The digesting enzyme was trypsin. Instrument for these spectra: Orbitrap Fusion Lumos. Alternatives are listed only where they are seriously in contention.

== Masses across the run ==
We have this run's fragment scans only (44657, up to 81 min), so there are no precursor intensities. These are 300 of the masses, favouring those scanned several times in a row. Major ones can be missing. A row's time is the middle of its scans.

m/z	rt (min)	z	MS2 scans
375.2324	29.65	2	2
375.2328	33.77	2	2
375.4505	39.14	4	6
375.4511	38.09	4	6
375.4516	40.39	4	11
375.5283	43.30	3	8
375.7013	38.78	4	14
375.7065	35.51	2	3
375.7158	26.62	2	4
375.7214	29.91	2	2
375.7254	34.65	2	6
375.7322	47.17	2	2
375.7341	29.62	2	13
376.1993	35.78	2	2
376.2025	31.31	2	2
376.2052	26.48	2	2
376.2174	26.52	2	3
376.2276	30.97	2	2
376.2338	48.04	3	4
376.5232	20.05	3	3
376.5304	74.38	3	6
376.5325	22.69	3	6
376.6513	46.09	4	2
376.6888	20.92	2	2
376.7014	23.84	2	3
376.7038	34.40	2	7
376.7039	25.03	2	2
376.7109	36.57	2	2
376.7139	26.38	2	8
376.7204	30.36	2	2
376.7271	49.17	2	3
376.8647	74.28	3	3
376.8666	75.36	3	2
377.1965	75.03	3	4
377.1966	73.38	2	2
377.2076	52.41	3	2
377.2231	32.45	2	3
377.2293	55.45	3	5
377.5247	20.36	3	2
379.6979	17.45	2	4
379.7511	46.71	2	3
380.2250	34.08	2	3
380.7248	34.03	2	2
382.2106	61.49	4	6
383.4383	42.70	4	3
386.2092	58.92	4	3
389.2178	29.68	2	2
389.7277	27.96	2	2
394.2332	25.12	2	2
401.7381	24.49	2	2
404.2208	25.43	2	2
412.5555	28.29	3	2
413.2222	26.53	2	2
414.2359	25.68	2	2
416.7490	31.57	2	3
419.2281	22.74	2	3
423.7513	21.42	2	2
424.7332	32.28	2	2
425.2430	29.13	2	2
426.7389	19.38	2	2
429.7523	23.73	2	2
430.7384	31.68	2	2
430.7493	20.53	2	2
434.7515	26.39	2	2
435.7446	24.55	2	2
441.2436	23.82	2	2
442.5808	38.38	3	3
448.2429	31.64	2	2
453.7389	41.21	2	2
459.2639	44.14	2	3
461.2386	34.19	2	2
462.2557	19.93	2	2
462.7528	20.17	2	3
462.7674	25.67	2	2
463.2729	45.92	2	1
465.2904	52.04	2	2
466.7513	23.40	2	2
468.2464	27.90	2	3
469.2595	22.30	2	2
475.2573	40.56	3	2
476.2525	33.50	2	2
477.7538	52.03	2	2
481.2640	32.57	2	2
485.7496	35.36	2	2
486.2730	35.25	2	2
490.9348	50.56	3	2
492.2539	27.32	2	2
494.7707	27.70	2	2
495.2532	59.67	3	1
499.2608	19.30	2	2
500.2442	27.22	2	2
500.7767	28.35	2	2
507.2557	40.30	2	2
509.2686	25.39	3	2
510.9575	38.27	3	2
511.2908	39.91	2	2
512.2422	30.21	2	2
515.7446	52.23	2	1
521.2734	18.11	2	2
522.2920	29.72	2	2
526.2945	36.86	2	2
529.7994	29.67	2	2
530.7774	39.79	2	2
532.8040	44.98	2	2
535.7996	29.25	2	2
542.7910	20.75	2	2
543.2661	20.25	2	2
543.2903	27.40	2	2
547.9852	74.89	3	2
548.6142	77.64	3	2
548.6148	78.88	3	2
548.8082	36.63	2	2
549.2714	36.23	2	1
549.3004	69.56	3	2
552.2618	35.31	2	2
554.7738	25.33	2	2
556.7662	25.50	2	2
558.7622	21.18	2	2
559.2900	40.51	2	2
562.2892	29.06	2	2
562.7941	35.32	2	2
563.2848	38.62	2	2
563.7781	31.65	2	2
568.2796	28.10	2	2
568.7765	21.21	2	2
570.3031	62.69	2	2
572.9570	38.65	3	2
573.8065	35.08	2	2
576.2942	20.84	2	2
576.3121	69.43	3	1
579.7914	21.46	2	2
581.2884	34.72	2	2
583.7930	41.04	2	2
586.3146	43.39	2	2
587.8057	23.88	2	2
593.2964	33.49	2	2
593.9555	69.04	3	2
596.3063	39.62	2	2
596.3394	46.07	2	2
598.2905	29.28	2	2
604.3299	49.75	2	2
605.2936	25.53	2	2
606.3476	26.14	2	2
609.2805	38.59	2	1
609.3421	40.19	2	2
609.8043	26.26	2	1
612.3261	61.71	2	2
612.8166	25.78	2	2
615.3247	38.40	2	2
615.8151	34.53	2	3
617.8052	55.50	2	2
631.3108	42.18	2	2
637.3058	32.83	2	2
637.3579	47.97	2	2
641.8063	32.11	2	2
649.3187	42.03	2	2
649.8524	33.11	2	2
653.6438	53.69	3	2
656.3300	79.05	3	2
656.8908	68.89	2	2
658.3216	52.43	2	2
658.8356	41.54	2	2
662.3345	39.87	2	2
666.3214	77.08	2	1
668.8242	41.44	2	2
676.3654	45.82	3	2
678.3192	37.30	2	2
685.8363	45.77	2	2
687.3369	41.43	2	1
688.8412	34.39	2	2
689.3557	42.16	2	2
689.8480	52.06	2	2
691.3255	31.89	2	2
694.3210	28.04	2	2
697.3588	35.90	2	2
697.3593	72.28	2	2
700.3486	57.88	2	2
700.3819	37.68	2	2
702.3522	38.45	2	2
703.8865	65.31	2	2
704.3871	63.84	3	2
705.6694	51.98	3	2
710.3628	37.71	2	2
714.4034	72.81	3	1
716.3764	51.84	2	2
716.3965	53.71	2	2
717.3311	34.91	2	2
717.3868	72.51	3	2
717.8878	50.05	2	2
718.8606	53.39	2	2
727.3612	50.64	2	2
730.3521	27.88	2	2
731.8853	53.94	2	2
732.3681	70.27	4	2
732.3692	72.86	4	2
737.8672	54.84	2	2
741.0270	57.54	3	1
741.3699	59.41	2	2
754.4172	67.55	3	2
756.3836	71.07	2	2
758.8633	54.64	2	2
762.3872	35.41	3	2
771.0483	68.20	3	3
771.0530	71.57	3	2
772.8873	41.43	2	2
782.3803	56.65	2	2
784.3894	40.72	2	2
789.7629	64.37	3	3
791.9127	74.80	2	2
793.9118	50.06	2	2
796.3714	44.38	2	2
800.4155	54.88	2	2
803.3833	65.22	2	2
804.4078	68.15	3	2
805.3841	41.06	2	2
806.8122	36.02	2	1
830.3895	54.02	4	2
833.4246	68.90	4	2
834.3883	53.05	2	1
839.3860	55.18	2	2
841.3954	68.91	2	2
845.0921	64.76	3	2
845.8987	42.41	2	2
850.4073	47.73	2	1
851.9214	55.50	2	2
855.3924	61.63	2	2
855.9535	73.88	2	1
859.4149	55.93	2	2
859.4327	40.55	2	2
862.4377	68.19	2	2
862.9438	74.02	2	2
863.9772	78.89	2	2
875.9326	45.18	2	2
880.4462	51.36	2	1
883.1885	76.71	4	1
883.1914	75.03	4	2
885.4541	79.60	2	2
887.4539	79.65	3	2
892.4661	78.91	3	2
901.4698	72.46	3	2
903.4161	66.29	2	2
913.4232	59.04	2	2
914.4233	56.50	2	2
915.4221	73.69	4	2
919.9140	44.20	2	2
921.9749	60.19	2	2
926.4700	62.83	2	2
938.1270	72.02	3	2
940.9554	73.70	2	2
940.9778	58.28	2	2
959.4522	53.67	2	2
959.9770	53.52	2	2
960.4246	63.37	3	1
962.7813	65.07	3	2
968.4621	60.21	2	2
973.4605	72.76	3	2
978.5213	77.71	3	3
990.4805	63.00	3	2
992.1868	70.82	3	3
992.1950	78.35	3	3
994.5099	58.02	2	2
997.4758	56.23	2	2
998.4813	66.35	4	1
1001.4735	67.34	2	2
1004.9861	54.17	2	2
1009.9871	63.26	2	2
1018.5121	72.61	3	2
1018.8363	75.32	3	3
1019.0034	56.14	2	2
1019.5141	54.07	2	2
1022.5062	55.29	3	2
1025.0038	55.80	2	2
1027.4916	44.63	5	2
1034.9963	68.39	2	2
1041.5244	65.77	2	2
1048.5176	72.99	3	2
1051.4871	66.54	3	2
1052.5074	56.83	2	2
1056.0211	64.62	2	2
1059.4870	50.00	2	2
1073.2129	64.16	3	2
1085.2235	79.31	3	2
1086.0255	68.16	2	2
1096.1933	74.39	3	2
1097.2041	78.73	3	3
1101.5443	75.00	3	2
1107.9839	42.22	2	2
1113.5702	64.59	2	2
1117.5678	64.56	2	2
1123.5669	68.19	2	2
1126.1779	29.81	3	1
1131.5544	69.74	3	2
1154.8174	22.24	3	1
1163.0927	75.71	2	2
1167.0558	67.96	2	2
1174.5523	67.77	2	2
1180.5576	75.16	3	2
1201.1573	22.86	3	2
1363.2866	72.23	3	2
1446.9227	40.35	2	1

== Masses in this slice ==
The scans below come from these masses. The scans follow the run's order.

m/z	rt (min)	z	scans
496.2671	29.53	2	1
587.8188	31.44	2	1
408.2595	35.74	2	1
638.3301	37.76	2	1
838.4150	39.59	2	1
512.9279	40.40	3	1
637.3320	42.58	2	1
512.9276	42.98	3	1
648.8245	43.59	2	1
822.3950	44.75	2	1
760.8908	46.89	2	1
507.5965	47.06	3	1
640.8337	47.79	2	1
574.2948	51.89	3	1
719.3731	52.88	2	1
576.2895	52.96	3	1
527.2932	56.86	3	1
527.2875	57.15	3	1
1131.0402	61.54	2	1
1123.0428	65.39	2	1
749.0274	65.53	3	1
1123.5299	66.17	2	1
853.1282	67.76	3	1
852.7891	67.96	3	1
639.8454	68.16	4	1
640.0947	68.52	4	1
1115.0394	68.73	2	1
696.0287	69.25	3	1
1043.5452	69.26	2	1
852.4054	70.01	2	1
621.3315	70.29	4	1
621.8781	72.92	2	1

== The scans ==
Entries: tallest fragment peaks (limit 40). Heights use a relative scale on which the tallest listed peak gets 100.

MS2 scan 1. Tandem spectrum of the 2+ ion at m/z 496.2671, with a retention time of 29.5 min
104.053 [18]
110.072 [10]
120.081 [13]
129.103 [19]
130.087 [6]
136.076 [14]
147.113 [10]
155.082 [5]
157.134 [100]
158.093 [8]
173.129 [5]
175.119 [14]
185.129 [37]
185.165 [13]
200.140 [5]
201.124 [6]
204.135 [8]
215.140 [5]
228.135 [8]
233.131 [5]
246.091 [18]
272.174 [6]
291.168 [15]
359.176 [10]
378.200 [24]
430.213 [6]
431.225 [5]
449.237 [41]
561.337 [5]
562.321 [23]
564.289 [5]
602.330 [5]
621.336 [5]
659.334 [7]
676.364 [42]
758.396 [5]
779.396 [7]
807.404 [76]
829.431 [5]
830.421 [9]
Proposed peptides:
  AIMNIASSGK (confident)
Fragment ions:
mz,ion
157.13,a(2)+
807.40,y(8)+
676.36,y(7)+
449.24,y(5)+
185.13,b(2)+
378.20,y(4)+
562.32,y(6)+
129.10,y(1)-H2O+
104.05,immonium M
246.09,internal MN
291.17,y(3)+
359.18,internal IMN
147.11,y(1)+
204.14,y(2)+
228.14,internal NI
659.33,y(7)-NH3+
430.21,b(4)+
130.09,y(1)-NH3+
431.23,y(5)-H2O+
200.14,internal NI-CO

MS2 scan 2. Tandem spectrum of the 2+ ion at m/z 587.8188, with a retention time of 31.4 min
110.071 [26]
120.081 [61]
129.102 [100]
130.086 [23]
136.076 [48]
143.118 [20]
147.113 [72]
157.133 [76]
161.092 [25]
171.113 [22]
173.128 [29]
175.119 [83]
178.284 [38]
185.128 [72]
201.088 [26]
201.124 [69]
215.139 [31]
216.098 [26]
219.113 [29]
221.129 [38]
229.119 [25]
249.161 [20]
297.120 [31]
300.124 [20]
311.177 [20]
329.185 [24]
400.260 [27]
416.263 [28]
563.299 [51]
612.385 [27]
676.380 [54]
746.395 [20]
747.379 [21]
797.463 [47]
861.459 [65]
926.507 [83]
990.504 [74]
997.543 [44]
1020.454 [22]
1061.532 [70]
Proposed peptides:
  LAEGQIM[Oxidation]QLR (confident)
Fragment ions:
mz,ion
175.12,y(1)+
926.51,y(8)-CH4SO+
157.13,a(2)+
990.50,y(8)+
185.13,b(2)+
1061.53,y(9)+
861.46,y(7)+
676.38,y(5)+
563.30,y(4)+
797.46,y(7)-CH4SO+
997.54,y(9)-CH4SO+
416.26,y(3)+
612.39,y(5)-CH4SO+

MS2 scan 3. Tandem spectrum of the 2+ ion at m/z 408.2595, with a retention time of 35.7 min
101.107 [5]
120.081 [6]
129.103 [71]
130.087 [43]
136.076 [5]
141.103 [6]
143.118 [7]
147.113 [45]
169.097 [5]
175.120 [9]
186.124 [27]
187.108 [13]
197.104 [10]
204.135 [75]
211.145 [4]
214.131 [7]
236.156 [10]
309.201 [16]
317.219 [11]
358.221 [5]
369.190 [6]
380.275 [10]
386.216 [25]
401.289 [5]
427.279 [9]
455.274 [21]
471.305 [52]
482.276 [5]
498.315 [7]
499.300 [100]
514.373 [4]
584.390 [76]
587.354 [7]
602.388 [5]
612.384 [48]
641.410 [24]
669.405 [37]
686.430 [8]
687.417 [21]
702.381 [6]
Proposed peptides:
  GRATLLGK (confident)
Fragment ions:
mz,ion
499.30,b(5)+
584.39,a(6)+
204.14,y(2)+
129.10,y(1)-H2O+
471.31,a(5)+
612.38,b(6)+
147.11,y(1)+
130.09,y(1)-NH3+
669.41,b(7)+
186.12,y(2)-H2O+
386.22,b(4)+
641.41,a(7)+
187.11,y(2)-NH3+
317.22,y(3)+
197.10,b(2)-NH3+
214.13,b(2)+
369.19,b(4)-NH3+
101.11,immonium K
358.22,a(4)+
482.28,b(5)-NH3+
602.39,y(6)+

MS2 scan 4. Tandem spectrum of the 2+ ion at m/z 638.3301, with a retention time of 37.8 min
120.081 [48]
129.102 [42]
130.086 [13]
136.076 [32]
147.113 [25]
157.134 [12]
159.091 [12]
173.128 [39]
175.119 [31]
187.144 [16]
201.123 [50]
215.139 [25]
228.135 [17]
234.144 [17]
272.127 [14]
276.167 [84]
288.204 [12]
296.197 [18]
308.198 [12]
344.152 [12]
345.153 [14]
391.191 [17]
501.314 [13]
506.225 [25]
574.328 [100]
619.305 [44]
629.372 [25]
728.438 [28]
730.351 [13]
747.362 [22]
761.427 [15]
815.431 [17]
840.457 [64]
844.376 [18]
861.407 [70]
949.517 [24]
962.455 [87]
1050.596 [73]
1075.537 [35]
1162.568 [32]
Proposed peptides:
  LSLTNQLDDTR (confident)
Fragment ions:
mz,ion
962.46,y(8)+
276.17,y(2)+
861.41,y(7)+
201.12,b(2)+
619.31,y(5)+
173.13,a(2)+
1075.54,y(9)+
1162.57,y(10)+
175.12,y(1)+
215.14,internal LT
506.23,y(4)+
747.36,y(6)+
296.20,b(3)-H2O+
844.38,y(7)-NH3+
391.19,y(3)+
187.14,internal LT-CO

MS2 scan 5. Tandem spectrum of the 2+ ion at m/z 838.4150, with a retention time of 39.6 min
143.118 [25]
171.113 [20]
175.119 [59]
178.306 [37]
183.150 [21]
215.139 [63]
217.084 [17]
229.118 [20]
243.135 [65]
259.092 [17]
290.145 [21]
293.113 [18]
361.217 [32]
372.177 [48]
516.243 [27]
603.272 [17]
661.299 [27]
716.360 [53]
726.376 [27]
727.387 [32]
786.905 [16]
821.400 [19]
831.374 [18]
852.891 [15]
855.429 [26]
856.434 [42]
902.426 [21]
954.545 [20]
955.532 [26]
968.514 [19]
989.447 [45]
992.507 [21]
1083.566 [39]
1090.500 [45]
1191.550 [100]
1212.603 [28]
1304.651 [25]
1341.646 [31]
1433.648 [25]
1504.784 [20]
Proposed peptides:
  LEEITTSADLSPEDR (probable)
Fragment ions:
mz,ion
1191.55,y(11)+
243.14,b(2)+
215.14,a(2)+
175.12,y(1)+
716.36,y(6)+
372.18,b(3)+
1090.50,y(10)+
989.45,y(9)+
516.24,y(4)+
1304.65,y(12)+
1433.65,y(13)+
290.15,y(2)+
902.43,y(8)+
229.12,internal DL
831.37,y(7)+
259.09,internal EE
603.27,y(5)+

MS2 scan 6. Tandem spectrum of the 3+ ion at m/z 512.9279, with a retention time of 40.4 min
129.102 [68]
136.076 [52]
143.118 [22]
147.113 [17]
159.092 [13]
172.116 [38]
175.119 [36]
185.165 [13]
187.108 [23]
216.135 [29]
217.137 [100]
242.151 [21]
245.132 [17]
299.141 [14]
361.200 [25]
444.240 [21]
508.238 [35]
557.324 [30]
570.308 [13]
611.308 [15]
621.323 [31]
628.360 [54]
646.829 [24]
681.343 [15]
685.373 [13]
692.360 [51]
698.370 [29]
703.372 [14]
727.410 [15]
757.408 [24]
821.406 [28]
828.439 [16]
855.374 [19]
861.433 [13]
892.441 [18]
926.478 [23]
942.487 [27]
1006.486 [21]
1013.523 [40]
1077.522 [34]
Proposed peptides:
  MLSKANAEALM[Oxidation]WR (confident)
Fragment ions:
mz,ion
217.14,a(2)+
628.36,y(5)-CH4SO+
692.36,y(5)+
1013.52,y(9)-CH4SO+
175.12,y(1)+
508.24,y(3)+
1077.52,y(9)+
621.32,y(4)+
557.32,y(4)-CH4SO+
698.37,b(7)-H2O+
216.14,internal SK
821.41,y(6)+
942.49,y(8)-CH4SO+
361.20,y(2)+
757.41,y(6)-CH4SO+
646.83,y(11)++
1006.49,y(8)+
444.24,y(3)-CH4SO+
892.44,y(7)+
245.13,b(2)+
828.44,y(7)-CH4SO+
703.37,y(12)++
159.09,immonium W

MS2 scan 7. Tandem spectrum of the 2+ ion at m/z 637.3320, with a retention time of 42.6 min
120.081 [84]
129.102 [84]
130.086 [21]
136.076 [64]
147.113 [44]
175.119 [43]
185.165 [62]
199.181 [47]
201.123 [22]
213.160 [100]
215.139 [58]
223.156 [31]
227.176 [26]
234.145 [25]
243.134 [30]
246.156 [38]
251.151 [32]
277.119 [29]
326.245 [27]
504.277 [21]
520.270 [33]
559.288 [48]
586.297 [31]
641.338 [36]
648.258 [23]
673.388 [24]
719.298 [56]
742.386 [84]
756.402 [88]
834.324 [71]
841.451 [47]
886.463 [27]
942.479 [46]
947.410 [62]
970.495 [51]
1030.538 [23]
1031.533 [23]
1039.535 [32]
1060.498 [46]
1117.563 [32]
Proposed peptides:
  LENINKEADAR via the M+1 peak (possible)
  ELEERNKAER (unlikely)
The fragments do not clearly separate these candidates.
Fragment ions under the best match:
mz,ion
215.14,a(2)+
175.12,y(1)+
246.16,y(2)+
243.13,b(2)+
1031.53,y(9)+ iso1
1030.54,y(9)+

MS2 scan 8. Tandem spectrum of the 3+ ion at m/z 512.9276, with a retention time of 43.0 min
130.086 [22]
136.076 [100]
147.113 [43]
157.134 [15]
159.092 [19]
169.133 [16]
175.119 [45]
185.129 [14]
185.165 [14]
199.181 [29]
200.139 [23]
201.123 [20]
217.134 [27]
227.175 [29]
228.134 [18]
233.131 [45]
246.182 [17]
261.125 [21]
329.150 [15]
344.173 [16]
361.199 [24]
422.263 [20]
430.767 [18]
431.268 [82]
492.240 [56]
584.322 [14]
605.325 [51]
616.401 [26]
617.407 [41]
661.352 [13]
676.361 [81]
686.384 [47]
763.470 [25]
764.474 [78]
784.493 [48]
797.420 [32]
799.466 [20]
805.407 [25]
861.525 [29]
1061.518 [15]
Proposed peptides:
  M[Oxidation]LSKANAEALMWR (confident)
Fragment ions:
mz,ion
676.36,y(5)+
492.24,y(3)+
605.33,y(4)+
175.12,y(1)+
233.13,a(2)+
797.42,b(8)-CH4SO+
805.41,y(6)+
361.20,y(2)+
261.13,b(2)+
159.09,immonium W
344.17,y(2)-NH3+
1061.52,y(9)+

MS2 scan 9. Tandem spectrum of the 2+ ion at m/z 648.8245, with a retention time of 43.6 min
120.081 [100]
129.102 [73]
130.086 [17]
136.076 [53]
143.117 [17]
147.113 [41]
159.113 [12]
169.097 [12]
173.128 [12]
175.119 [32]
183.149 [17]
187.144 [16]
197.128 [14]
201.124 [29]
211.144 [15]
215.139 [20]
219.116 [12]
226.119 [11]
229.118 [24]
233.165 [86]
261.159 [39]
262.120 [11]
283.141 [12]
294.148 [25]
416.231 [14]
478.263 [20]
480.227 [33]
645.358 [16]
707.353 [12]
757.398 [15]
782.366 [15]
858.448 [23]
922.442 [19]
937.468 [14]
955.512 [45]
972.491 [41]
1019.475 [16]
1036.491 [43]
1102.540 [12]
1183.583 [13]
Proposed peptides:
  IFNTNNLWM[Oxidation]K (confident)
Fragment ions:
mz,ion
120.08,immonium F
233.17,a(2)+
129.10,y(1)-H2O+
1036.49,y(8)+
972.49,y(8)-CH4SO+
147.11,y(1)+
261.16,b(2)+
480.23,y(3)+
294.15,y(2)+
858.45,y(7)-CH4SO+
922.44,y(7)+
130.09,y(1)-NH3+
757.40,y(6)-CH4SO+
416.23,y(3)-CH4SO+
707.35,y(5)+
262.12,internal FN

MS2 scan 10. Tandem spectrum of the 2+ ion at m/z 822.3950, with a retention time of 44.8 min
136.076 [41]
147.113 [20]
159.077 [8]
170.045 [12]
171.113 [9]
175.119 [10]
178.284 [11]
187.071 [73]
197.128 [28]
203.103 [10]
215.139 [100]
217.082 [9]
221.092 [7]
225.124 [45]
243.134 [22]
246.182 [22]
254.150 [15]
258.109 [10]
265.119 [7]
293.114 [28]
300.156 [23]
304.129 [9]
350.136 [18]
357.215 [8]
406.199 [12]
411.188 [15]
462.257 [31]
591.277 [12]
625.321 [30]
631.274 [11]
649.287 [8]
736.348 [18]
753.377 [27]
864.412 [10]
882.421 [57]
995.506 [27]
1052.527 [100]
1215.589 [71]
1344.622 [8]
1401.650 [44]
Proposed peptides:
  ELGEYGLQ[Deamidated]QYSEVK (confident)
Fragment ions:
mz,ion
1052.53,y(9)+
215.14,a(2)+
187.07,internal GE
1215.59,y(10)+
882.42,y(7)+
225.12,b(2)-H2O+
1401.65,y(12)+
136.08,immonium Y
462.26,y(4)+
625.32,y(5)+
293.11,internal EY
753.38,y(6)+
995.51,y(8)+
300.16,b(3)+
246.18,y(2)+
243.13,b(2)+
147.11,y(1)+
350.14,internal GEY
736.35,y(6)-NH3+
411.19,b(4)-H2O+
631.27,b(6)-H2O+
864.41,y(7)-H2O+
258.11,internal Q[Deamidated]Q
171.11,internal LG
217.08,internal SE
159.08,internal GE-CO
1344.62,y(11)+
357.22,y(3)-H2O+
649.29,b(6)+
265.12,internal EY-CO
221.09,internal YG

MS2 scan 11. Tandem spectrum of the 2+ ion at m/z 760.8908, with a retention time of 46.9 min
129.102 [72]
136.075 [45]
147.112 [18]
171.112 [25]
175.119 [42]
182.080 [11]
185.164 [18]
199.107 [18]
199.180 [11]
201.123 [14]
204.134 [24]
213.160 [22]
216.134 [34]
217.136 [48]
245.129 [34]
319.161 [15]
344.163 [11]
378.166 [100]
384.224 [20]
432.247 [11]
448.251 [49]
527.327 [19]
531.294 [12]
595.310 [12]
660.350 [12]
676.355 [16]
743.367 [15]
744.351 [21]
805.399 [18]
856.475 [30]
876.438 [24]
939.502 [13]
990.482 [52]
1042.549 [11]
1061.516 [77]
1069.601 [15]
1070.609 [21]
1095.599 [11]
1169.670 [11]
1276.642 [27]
Against scan 8, the neutral mass is about 15.99 Da lighter. The peaks in common include that scan's y(1)+, y(5)+, y(6)+ and y(9)+. Shifted by that mass: scan 8's b(2)+ to 245.13.
Proposed peptides:
  MLSKANAEALMWR (confident)
Fragment ions:
mz,ion
1061.52,y(9)+
990.48,y(8)+
217.14,a(2)+
175.12,y(1)+
245.13,b(2)+
1276.64,y(11)+
876.44,y(7)+
805.40,y(6)+
676.36,y(5)+
531.29,b(5)+
595.31,y(10)++

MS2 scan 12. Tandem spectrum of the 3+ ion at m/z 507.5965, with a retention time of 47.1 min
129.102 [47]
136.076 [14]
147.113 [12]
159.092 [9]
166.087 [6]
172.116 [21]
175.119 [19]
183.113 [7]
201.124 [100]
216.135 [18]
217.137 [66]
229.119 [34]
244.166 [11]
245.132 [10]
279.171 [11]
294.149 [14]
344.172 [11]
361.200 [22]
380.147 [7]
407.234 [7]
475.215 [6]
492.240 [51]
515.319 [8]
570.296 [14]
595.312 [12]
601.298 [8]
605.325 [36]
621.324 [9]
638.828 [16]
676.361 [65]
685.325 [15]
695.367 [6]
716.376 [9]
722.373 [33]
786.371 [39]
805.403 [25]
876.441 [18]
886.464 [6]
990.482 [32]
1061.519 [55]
Same neutral mass as scan 11, in a different charge state and at about the same time. The peaks in common include scan 11's b(2)+, y(1)+, y(5)+, y(6)+, y(7)+, y(8)+, y(9)+ and y(10)++.
Proposed peptides:
  MLSKANAEALMWR (confident)
Fragment ions:
mz,ion
201.12,internal LS
217.14,a(2)+
676.36,y(5)+
1061.52,y(9)+
492.24,y(3)+
605.33,y(4)+
990.48,y(8)+
805.40,y(6)+
361.20,y(2)+
175.12,y(1)+
216.14,internal SK
876.44,y(7)+
638.83,y(11)++
595.31,y(10)++
344.17,y(2)-NH3+
245.13,b(2)+
159.09,immonium W
716.38,b(7)+
183.11,internal LS-H2O
695.37,y(12)++
475.22,y(3)-NH3+

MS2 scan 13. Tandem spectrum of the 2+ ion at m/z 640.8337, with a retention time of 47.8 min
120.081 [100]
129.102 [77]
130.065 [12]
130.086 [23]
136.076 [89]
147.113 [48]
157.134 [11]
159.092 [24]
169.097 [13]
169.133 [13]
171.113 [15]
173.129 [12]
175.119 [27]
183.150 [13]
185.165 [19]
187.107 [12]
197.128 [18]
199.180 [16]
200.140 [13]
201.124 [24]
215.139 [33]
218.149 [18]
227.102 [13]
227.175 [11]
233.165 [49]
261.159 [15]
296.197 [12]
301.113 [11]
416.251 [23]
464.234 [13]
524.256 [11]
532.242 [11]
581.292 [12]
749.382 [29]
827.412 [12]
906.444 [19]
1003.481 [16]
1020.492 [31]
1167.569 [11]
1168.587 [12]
Compared with scan 9, this peptide measures about 15.98 Da lighter. Shared peaks include that scan's b(2)+ and y(1)+. Moved by the same mass: scan 9's y(3)+ to 464.23, y(7)+ to 906.44, y(8)+ to 1020.49.
Proposed peptides:
  IFNTNNLWMK (probable)
Fragment ions:
mz,ion
120.08,immonium F
129.10,y(1)-H2O+
233.17,a(2)+
147.11,y(1)+
1020.49,y(8)+
159.09,immonium W
130.09,y(1)-NH3+
906.44,y(7)+
1003.48,b(8)+
261.16,b(2)+
464.23,y(3)+
1167.57,y(9)+

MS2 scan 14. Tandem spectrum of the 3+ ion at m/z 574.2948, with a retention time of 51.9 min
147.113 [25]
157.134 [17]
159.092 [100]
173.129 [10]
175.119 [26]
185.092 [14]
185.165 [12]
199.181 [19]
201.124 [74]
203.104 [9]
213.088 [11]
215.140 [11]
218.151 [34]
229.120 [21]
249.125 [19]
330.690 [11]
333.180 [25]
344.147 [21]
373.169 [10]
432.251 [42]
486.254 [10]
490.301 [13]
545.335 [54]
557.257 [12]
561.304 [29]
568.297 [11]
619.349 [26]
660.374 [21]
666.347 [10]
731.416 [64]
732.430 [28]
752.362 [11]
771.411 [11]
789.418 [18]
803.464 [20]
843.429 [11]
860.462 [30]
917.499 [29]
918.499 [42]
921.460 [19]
Proposed peptides: not identified

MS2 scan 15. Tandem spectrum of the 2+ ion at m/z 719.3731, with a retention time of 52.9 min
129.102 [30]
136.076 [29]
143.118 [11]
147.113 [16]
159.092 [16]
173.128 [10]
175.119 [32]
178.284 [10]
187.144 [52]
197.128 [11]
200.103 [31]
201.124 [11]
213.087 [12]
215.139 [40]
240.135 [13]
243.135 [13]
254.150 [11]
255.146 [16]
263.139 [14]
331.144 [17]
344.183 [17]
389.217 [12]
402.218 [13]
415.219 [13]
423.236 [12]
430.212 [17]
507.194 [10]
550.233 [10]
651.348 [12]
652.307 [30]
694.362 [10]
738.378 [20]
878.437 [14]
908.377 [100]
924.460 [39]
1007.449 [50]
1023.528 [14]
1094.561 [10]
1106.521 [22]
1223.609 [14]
Proposed peptides:
  TLEAVWSYVNAGK (confident)
Fragment ions:
mz,ion
187.14,a(2)+
215.14,b(2)+
924.46,y(8)+
129.10,y(1)-H2O+
136.08,immonium Y
738.38,y(7)+
344.18,b(3)+
147.11,y(1)+
159.09,immonium W
1223.61,y(11)+
1023.53,y(9)+
415.22,b(4)+
389.22,y(4)+
651.35,y(6)+
197.13,b(2)-H2O+
1094.56,y(10)+

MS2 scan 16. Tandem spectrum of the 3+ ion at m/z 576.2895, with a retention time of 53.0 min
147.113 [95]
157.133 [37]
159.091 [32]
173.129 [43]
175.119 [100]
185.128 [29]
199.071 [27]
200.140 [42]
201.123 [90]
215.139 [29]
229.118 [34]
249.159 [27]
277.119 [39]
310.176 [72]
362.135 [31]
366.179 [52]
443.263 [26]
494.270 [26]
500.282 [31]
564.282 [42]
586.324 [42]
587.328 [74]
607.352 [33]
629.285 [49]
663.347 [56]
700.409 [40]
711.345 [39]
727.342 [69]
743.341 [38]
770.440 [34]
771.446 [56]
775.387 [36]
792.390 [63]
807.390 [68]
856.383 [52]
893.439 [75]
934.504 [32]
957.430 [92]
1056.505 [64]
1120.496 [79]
Proposed peptides:
  LKVEHYSE[Methyl]YEM[Oxidation]IR (likely)
Fragment ions:
mz,ion
175.12,y(1)+
957.43,y(7)+
1120.50,y(8)+
893.44,y(7)-CH4SO+
727.34,y(5)+
807.39,y(12)++
1056.51,y(8)-CH4SO+
663.35,y(5)-CH4SO+
366.18,internal VEH
629.29,y(9)++
564.28,y(4)+
743.34,y(11)++
775.39,y(12)-CH4SO++
607.35,b(5)+
500.28,y(4)-CH4SO+
494.27,internal KVEH

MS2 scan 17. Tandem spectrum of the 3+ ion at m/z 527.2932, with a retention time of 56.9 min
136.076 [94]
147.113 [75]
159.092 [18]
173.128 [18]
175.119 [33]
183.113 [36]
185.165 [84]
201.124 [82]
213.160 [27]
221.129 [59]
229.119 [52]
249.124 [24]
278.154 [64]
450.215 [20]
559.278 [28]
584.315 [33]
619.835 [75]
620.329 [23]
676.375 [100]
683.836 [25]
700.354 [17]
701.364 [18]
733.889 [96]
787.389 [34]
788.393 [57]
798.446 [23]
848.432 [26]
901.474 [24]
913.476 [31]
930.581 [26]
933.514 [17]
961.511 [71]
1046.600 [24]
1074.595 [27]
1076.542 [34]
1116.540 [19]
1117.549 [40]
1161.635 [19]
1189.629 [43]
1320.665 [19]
Proposed peptides:
  LDLAGRDLTAYLMK (probable)
Fragment ions:
mz,ion
676.38,y(12)++
733.89,y(13)++
136.08,immonium Y
201.12,a(2)+
619.84,y(11)++
147.11,y(1)+
278.15,y(2)+
229.12,b(2)+
1189.63,b(11)+
584.32,y(10)++
1161.64,a(11)+

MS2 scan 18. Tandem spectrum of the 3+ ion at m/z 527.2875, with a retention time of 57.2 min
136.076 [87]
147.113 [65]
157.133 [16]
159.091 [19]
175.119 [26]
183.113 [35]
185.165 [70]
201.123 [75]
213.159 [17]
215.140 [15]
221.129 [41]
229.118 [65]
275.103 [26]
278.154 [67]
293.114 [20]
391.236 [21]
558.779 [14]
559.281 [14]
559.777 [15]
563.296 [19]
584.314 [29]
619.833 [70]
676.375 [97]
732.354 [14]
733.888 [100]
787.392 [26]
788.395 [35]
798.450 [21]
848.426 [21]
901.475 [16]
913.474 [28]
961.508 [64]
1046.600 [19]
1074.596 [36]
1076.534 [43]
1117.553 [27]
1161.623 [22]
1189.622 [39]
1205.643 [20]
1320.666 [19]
The same precursor as scan 17 and at about the same time. The peaks in common include that scan's b(2)+, b(11)+, y(1)+, y(2)+, y(10)++, y(11)++, y(12)++ and y(13)++.
Proposed peptides:
  LDLAGRDLTAYLMK (confident)
Fragment ions:
mz,ion
733.89,y(13)++
676.38,y(12)++
136.08,immonium Y
201.12,a(2)+
619.83,y(11)++
278.15,y(2)+
229.12,b(2)+
147.11,y(1)+
1189.62,b(11)+
584.31,y(10)++
1161.62,a(11)+
391.24,y(3)+
215.14,internal LT

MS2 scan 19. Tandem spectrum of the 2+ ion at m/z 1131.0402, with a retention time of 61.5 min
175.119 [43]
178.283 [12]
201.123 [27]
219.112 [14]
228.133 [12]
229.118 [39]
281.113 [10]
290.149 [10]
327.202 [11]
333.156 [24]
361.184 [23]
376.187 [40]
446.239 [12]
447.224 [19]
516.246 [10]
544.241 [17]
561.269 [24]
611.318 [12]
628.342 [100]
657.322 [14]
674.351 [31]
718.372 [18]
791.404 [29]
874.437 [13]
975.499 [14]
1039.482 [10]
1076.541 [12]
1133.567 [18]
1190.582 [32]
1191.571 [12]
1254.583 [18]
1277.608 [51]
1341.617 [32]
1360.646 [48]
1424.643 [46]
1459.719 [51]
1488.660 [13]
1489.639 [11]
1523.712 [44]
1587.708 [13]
Proposed peptides:
  DLFANIVM[Oxidation]SGGTTM[Oxidation]YPGIADR (confident)
Fragment ions:
mz,ion
628.34,y(6)+
1277.61,y(13)-CH4SO+
1424.64,y(14)-CH4SO+
1523.71,y(15)-CH4SO+
175.12,y(1)+
376.19,b(3)+
229.12,b(2)+
1341.62,y(13)+
1190.58,y(12)-CH4SO+
674.35,b(6)+
791.40,y(7)+
201.12,a(2)+
333.16,internal FAN
561.27,b(5)+
361.18,y(3)+
447.22,b(4)+
1254.58,y(12)+
1133.57,y(11)-CH4SO+
544.24,b(5)-NH3+
657.32,b(6)-NH3+
219.11,internal FA
1488.66,y(14)+
874.44,y(8)-CH4SO+
1587.71,y(15)+
611.32,y(6)-NH3+
446.24,internal LFAN
228.13,internal NI
1076.54,y(10)-CH4SO+
327.20,internal NIV
290.15,y(2)+
1039.48,y(9)+

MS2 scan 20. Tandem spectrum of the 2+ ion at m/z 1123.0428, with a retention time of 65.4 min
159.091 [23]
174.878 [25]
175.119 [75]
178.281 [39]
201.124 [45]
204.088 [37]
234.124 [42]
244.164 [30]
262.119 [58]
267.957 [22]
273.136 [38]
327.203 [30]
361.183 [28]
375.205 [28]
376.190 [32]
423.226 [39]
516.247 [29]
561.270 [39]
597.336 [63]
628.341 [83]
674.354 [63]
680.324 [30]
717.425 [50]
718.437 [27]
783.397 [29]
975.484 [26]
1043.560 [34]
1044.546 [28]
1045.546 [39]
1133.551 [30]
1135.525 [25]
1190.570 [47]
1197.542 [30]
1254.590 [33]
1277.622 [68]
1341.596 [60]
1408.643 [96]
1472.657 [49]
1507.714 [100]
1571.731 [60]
Compared with scan 19, this peptide measures about 15.99 Da lighter. Shared peaks include that scan's b(3)+, b(5)+, b(6)+, y(1)+, y(3)+, y(6)+, y(12)+ and y(13)+. Shifted by that mass: that scan's y(14)+ to 1472.66, y(15)+ to 1571.73.
Proposed peptides:
  DLFANIVMSGGTTM[Oxidation]YPGIADR (confident)
Fragment ions:
mz,ion
628.34,y(6)+
175.12,y(1)+
1277.62,y(13)-CH4SO+
674.35,b(6)+
1571.73,y(15)+
1341.60,y(13)+
1472.66,y(14)+
201.12,a(2)+
561.27,b(5)+
1254.59,y(12)+
376.19,b(3)+
327.20,internal NIV
1197.54,y(11)+
361.18,y(3)+

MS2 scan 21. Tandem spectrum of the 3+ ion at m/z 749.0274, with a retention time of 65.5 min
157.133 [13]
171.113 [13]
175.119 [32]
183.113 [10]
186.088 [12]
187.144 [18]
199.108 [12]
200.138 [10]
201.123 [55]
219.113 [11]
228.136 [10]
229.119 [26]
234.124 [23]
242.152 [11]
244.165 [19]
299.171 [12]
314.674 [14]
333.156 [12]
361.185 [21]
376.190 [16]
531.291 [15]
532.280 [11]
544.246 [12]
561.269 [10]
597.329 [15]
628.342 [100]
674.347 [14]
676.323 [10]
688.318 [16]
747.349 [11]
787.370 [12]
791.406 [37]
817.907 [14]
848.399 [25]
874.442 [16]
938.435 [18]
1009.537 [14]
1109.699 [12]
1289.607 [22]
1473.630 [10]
The same neutral mass as scan 20, at another charge and at about the same time. The peaks in common include scan 20's b(3)+, b(5)+, b(6)+, y(1)+, y(3)+ and y(6)+.
Proposed peptides:
  DLFANIVMSGGTTM[Oxidation]YPGIADR (probable)
Fragment ions:
mz,ion
628.34,y(6)+
201.12,a(2)+
791.41,y(7)+
175.12,y(1)+
229.12,b(2)+
1289.61,b(13)-H2O+
361.19,y(3)+
938.44,y(8)+
874.44,y(8)-CH4SO+
376.19,b(3)+
531.29,y(5)+
674.35,b(6)+
314.67,y(6)++
171.11,internal GI
186.09,internal AN
333.16,internal FAN
544.25,b(5)-NH3+
299.17,internal ANI
242.15,internal GIA
219.11,internal FA
561.27,b(5)+
228.14,internal NI
200.14,internal NI-CO

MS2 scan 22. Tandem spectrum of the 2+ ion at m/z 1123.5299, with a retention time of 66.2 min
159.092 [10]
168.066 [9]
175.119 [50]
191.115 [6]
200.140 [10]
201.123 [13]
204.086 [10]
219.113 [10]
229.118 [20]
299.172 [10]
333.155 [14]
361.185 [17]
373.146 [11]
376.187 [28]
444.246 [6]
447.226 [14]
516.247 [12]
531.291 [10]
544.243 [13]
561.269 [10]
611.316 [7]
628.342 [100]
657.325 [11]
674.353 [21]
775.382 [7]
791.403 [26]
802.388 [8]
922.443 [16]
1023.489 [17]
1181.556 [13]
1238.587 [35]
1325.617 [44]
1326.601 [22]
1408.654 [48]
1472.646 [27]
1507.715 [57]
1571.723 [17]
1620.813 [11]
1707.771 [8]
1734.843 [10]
Proposed peptides:
  DLFANIVM[Oxidation]SGGTTMYPGIADR via the M+1 peak (probable)
Fragment ions:
mz,ion
628.34,y(6)+
1507.72,y(15)-CH4SO+
175.12,y(1)+
1408.65,y(14)-CH4SO+
1325.62,y(13)+
1238.59,y(12)+
376.19,b(3)+
1472.65,y(14)+
791.40,y(7)+
674.35,b(6)+
229.12,b(2)+
1023.49,y(9)+
1571.72,y(15)+
361.19,y(3)+
922.44,y(8)+
333.16,internal FAN
447.23,b(4)+
544.24,b(5)-NH3+
1181.56,y(11)+
201.12,a(2)+
1620.81,y(16)-CH4SO+
657.33,b(6)-NH3+
1734.84,y(17)-CH4SO+
531.29,y(5)+
561.27,b(5)+
299.17,internal ANI
219.11,internal FA
611.32,y(6)-NH3+

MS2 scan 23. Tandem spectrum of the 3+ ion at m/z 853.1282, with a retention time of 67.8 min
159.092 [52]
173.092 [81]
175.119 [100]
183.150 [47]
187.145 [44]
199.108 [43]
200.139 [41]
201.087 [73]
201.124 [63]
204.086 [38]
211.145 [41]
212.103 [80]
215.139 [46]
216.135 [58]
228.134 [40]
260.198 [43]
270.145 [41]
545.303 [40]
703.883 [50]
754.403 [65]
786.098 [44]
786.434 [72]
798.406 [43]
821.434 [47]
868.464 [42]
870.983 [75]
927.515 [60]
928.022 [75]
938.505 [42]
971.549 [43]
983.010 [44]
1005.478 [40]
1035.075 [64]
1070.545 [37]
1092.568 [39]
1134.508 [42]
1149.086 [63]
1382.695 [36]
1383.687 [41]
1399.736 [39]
Proposed peptides:
  AETGESKIVELEEELRVVGNNLK via the M+1 peak (probable)
Fragment ions:
mz,ion
173.09,a(2)+
928.02,y(16)++ iso1
870.98,y(15)++
201.09,b(2)+
786.43,y(21)+++ iso1
1035.08,y(18)++
1149.09,b(21)++
927.52,y(16)++
821.43,y(14)++
786.10,y(21)+++
260.20,y(2)+
798.41,b(8)-H2O+
545.30,y(5)+
1399.74,y(12)+

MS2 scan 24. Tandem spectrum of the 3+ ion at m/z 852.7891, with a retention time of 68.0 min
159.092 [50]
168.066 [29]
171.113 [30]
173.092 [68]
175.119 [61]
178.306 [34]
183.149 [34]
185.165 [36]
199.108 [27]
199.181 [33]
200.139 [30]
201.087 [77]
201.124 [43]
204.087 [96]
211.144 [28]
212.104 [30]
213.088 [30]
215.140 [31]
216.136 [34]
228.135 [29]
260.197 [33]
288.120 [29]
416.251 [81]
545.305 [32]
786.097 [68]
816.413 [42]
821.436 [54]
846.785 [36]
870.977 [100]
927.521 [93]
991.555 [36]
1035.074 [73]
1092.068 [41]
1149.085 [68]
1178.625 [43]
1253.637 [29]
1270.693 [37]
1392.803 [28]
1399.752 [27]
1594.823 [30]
Proposed peptides:
  AETGESKIVELEEELRVVGNNLK (confident)
Fragment ions:
mz,ion
870.98,y(15)++
927.52,y(16)++
201.09,b(2)+
1035.07,y(18)++
786.10,y(21)+++
1149.09,b(21)++
173.09,a(2)+
821.44,y(14)++
1178.63,y(21)++
816.41,b(8)+
1092.07,b(20)++
1270.69,y(11)+
846.79,precursor-H2O+++
991.56,y(17)++
216.14,internal SK
260.20,y(2)+
545.31,y(5)+
200.14,internal NL-CO
288.12,internal ETG
228.14,internal NL
1399.75,y(12)+

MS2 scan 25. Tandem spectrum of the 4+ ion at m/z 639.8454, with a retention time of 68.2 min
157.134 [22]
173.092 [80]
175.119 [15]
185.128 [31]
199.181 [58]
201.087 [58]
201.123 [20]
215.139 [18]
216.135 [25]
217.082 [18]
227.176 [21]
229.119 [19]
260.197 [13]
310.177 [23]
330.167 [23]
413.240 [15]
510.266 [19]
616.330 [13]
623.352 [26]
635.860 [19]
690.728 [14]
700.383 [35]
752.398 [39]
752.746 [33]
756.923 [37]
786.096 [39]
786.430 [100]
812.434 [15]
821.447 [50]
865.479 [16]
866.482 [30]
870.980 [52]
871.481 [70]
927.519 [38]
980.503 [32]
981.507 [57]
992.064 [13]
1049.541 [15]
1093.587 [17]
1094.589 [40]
The same neutral mass as scan 24, at another charge and at about the same time. The peaks in common include scan 24's b(2)+, y(2)+, y(14)++, y(15)++, y(16)++ and y(21)+++.
Proposed peptides:
  AETGESKIVELEEELRVVGNNLK (probable)
Fragment ions:
mz,ion
786.43,y(21)+++ iso1
173.09,a(2)+
871.48,y(15)++ iso1
201.09,b(2)+
870.98,y(15)++
821.45,y(14)++
786.10,y(21)+++
927.52,y(16)++
756.92,y(13)++
700.38,y(12)++
635.86,y(11)++
812.43,y(14)-H2O++
260.20,y(2)+
Probable co-eluting peptide: LALDIEIATYR, charge 2, m/z 639.36; its peaks: y(1)+ 175.12, b(2)+ 185.13, b(4)+ 413.24, y(4)+ 510.27, y(5)+ 623.35, y(6)+ 752.40, y(7)+ 865.48, y(8)+ 980.50, y(9)+ 1093.59

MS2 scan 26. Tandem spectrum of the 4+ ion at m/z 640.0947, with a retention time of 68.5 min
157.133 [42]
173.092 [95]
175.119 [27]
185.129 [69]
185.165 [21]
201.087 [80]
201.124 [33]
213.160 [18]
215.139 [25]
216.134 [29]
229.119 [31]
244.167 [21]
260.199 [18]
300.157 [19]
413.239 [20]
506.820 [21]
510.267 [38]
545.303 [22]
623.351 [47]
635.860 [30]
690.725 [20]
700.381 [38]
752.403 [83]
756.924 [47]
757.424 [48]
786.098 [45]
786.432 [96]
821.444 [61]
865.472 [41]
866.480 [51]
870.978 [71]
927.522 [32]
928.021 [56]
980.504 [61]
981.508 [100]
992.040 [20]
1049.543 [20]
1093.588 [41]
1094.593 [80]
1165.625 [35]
Proposed peptides:
  AETGESKIVELEEELRVVGNNLK via the M+1 peak (confident)
Fragment ions:
mz,ion
786.43,y(21)+++ iso1
173.09,a(2)+
201.09,b(2)+
870.98,y(15)++
821.44,y(14)++
928.02,y(16)++ iso1
757.42,y(13)++ iso1
756.92,y(13)++
786.10,y(21)+++
700.38,y(12)++
927.52,y(16)++
635.86,y(11)++
545.30,y(5)+
506.82,y(9)++
260.20,y(2)+

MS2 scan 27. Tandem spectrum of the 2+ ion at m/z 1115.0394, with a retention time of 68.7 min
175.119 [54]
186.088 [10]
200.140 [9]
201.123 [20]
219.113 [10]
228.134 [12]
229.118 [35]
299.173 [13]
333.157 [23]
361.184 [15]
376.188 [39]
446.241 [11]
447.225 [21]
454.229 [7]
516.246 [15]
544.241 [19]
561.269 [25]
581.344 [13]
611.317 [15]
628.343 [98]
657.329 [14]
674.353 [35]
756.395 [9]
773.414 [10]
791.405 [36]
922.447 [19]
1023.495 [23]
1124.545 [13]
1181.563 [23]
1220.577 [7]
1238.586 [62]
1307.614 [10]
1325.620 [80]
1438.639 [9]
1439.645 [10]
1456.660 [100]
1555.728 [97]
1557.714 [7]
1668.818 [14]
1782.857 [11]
Relative to scan 21, this peptide measures about 16.00 Da lighter. The peaks in common include that scan's b(2)+, b(3)+, b(5)+, b(6)+, y(1)+, y(3)+, y(6)+ and y(7)+. Shifted by that mass: that scan's y(8)+ to 922.45.
Proposed peptides:
  DLFANIVMSGGTTMYPGIADR (confident)
Fragment ions:
mz,ion
1456.66,y(14)+
628.34,y(6)+
1555.73,y(15)+
1325.62,y(13)+
1238.59,y(12)+
175.12,y(1)+
376.19,b(3)+
791.41,y(7)+
674.35,b(6)+
229.12,b(2)+
561.27,b(5)+
1023.50,y(9)+
333.16,internal FAN
1181.56,y(11)+
447.23,b(4)+
201.12,a(2)+
922.45,y(8)+
544.24,b(5)-NH3+
611.32,y(6)-NH3+
361.18,y(3)+
1668.82,y(16)+
657.33,b(6)-NH3+
299.17,internal ANI
1124.55,y(10)+
228.13,internal NI
446.24,internal LFAN
1782.86,y(17)+
186.09,internal AN
219.11,internal FA
773.41,b(7)+
1439.65,y(14)-NH3+
200.14,internal NI-CO
756.40,b(7)-NH3+
1438.64,y(14)-H2O+
1220.58,y(12)-H2O+
454.23,internal PGIAD

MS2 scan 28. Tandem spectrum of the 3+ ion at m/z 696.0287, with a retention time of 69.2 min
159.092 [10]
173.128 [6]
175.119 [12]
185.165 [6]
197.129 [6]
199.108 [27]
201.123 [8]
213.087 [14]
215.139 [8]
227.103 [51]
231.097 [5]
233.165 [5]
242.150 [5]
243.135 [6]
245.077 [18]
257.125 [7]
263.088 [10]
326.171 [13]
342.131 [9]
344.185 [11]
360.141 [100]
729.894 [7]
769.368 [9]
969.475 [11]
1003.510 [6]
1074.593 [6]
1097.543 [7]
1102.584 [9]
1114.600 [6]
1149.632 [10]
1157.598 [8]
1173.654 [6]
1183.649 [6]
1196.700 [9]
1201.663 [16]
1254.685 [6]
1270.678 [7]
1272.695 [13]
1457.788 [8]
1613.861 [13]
Proposed peptides:
  ETLLQDFRVVAQGVGIPED (confident)
Fragment ions:
mz,ion
360.14,y(3)+
227.10,internal PE
199.11,internal PE-CO
245.08,y(2)-H2O+
1201.66,b(10)+
213.09,b(2)-H2O+
326.17,b(3)-H2O+
1272.70,b(11)+
1613.86,b(15)+
344.19,b(3)+
263.09,y(2)+
342.13,y(3)-H2O+
1102.58,b(9)+
1457.79,b(13)+
215.14,internal TL
257.13,internal AQG
1074.59,a(9)+
1254.69,b(11)-H2O+
1183.65,b(10)-H2O+
197.13,internal TL-H2O
1003.51,b(8)+
231.10,b(2)+
242.15,internal LQ

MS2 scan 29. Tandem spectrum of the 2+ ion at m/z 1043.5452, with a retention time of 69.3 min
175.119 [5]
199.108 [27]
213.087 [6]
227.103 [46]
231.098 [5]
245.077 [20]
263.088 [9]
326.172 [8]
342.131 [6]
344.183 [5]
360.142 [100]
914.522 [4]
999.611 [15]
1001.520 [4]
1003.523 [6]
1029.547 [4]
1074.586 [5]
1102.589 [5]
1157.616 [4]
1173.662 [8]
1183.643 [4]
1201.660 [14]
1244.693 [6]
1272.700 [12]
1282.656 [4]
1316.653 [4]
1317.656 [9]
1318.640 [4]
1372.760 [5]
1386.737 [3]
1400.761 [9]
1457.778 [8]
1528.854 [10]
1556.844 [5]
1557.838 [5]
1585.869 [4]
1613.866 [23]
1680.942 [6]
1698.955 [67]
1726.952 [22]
The same neutral mass as scan 28, in a different charge state and at about the same time. Shared peaks include scan 28's b(8)+, b(9)+, b(10)+, b(11)+, b(13)+, b(15)+, y(2)+ and y(3)+.
Proposed peptides:
  ETLLQDFRVVAQGVGIPED (confident)
Fragment ions:
mz,ion
360.14,y(3)+
1698.96,a(16)+
227.10,internal PE
199.11,internal PE-CO
1613.87,b(15)+
1726.95,b(16)+
245.08,y(2)-H2O+
1201.66,b(10)+
1272.70,b(11)+
1528.85,a(14)+
1400.76,b(12)+
263.09,y(2)+
326.17,b(3)-H2O+
1457.78,b(13)+
1173.66,a(10)+
342.13,y(3)-H2O+
213.09,b(2)-H2O+
1003.52,b(8)+
344.18,b(3)+
1372.76,a(12)+
1102.59,b(9)+
1557.84,b(14)+ iso1
1556.84,b(14)+
231.10,b(2)+
1585.87,a(15)+
1183.64,b(10)-H2O+
1386.74,y(13)+

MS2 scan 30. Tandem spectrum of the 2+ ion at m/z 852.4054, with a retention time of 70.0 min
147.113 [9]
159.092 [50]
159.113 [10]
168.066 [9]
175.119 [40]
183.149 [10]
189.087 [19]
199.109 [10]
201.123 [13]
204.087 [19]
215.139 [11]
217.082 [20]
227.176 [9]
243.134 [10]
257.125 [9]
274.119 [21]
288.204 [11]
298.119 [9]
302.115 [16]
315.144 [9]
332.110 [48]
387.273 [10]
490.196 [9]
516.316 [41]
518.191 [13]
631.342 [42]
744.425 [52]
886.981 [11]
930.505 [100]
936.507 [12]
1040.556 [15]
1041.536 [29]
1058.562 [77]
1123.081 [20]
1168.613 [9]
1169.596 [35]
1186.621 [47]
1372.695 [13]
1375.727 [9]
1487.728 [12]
Proposed peptides:
  SEDWQQWIDEVLR (confident)
Fragment ions:
mz,ion
930.51,y(7)+
1058.56,y(8)+
744.43,y(6)+
159.09,immonium W
332.11,b(3)+
1186.62,y(9)+
631.34,y(5)+
516.32,y(4)+
175.12,y(1)+
1169.60,y(9)-NH3+
1041.54,y(8)-NH3+
274.12,internal DW-CO
217.08,b(2)+
189.09,a(2)+
302.12,internal DW
1040.56,y(8)-H2O+
518.19,b(4)+
1372.70,y(10)+
1487.73,y(11)+
288.20,y(2)+
387.27,y(3)+
1168.61,y(9)-H2O+
490.20,a(4)+
315.14,internal WQ
257.13,internal QQ

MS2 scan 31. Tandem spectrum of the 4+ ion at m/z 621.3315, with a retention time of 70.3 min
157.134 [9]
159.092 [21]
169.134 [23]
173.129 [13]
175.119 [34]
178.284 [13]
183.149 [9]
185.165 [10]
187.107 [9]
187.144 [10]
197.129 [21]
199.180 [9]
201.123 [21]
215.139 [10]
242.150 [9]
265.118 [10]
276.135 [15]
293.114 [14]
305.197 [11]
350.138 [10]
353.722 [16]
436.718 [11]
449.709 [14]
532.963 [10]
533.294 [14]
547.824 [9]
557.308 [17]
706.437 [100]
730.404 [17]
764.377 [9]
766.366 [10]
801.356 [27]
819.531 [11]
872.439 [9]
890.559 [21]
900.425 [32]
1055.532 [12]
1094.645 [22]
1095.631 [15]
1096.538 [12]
Proposed peptides:
  SGDGVTHFVPVYEGFALPHAILR (probable)
Fragment ions:
mz,ion
706.44,y(6)+
175.12,y(1)+
900.43,b(9)+
801.36,b(8)+
169.13,internal VP-CO
1094.65,y(10)+
890.56,y(8)+
197.13,internal VP
201.12,internal VT
353.72,y(6)++
276.14,internal GFA
293.11,internal YE
173.13,internal VT-CO
1096.54,b(11)+
305.20,y(5)++
819.53,y(7)+
265.12,internal YE-CO
350.14,internal YEG
547.82,y(10)++

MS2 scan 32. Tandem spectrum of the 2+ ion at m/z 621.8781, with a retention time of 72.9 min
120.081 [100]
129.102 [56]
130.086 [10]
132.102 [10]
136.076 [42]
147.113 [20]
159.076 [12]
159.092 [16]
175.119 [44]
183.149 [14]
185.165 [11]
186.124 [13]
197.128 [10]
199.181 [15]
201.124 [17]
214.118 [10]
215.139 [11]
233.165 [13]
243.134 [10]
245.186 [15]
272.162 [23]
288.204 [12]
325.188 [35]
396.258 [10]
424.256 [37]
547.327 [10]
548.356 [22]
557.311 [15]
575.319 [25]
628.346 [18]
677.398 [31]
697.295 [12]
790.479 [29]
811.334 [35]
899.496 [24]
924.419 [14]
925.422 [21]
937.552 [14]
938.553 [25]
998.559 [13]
Proposed peptides:
  TGLVGFPINVIL (confident)
Fragment ions:
mz,ion
120.08,immonium F
424.26,internal PINV
325.19,internal PIN
575.32,b(6)+
899.50,b(9)+
272.16,b(3)+
557.31,b(6)-H2O+
245.19,y(2)+
998.56,b(10)+
159.08,b(2)+
547.33,a(6)+
132.10,y(1)+

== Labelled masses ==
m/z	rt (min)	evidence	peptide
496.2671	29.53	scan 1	AIMNIASSGK
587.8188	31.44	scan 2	LAEGQIM[Oxidation]QLR
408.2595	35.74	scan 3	GRATLLGK
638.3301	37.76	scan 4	LSLTNQLDDTR
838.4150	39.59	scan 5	LEEITTSADLSPEDR
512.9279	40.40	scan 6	MLSKANAEALM[Oxidation]WR
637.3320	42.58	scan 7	LENINKEADAR via the M+1 peak (uncertain)
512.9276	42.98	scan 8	M[Oxidation]LSKANAEALMWR
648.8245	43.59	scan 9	IFNTNNLWM[Oxidation]K
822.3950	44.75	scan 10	ELGEYGLQ[Deamidated]QYSEVK
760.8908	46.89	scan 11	MLSKANAEALMWR
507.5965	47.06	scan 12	MLSKANAEALMWR
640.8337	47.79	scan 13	IFNTNNLWMK
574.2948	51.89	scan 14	no label
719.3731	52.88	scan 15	TLEAVWSYVNAGK
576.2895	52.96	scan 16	LKVEHYSE[Methyl]YEM[Oxidation]IR (uncertain)
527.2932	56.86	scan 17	LDLAGRDLTAYLMK
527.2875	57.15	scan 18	LDLAGRDLTAYLMK
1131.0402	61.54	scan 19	DLFANIVM[Oxidation]SGGTTM[Oxidation]YPGIADR
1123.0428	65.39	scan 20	DLFANIVMSGGTTM[Oxidation]YPGIADR
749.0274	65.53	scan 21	DLFANIVMSGGTTM[Oxidation]YPGIADR
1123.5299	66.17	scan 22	DLFANIVM[Oxidation]SGGTTMYPGIADR via the M+1 peak
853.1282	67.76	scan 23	AETGESKIVELEEELRVVGNNLK via the M+1 peak
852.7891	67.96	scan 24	AETGESKIVELEEELRVVGNNLK
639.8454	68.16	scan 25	AETGESKIVELEEELRVVGNNLK
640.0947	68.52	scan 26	AETGESKIVELEEELRVVGNNLK via the M+1 peak
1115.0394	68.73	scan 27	DLFANIVMSGGTTMYPGIADR
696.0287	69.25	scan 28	ETLLQDFRVVAQGVGIPED
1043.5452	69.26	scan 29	ETLLQDFRVVAQGVGIPED
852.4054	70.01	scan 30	SEDWQQWIDEVLR
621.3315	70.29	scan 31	SGDGVTHFVPVYEGFALPHAILR
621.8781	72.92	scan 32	TGLVGFPINVIL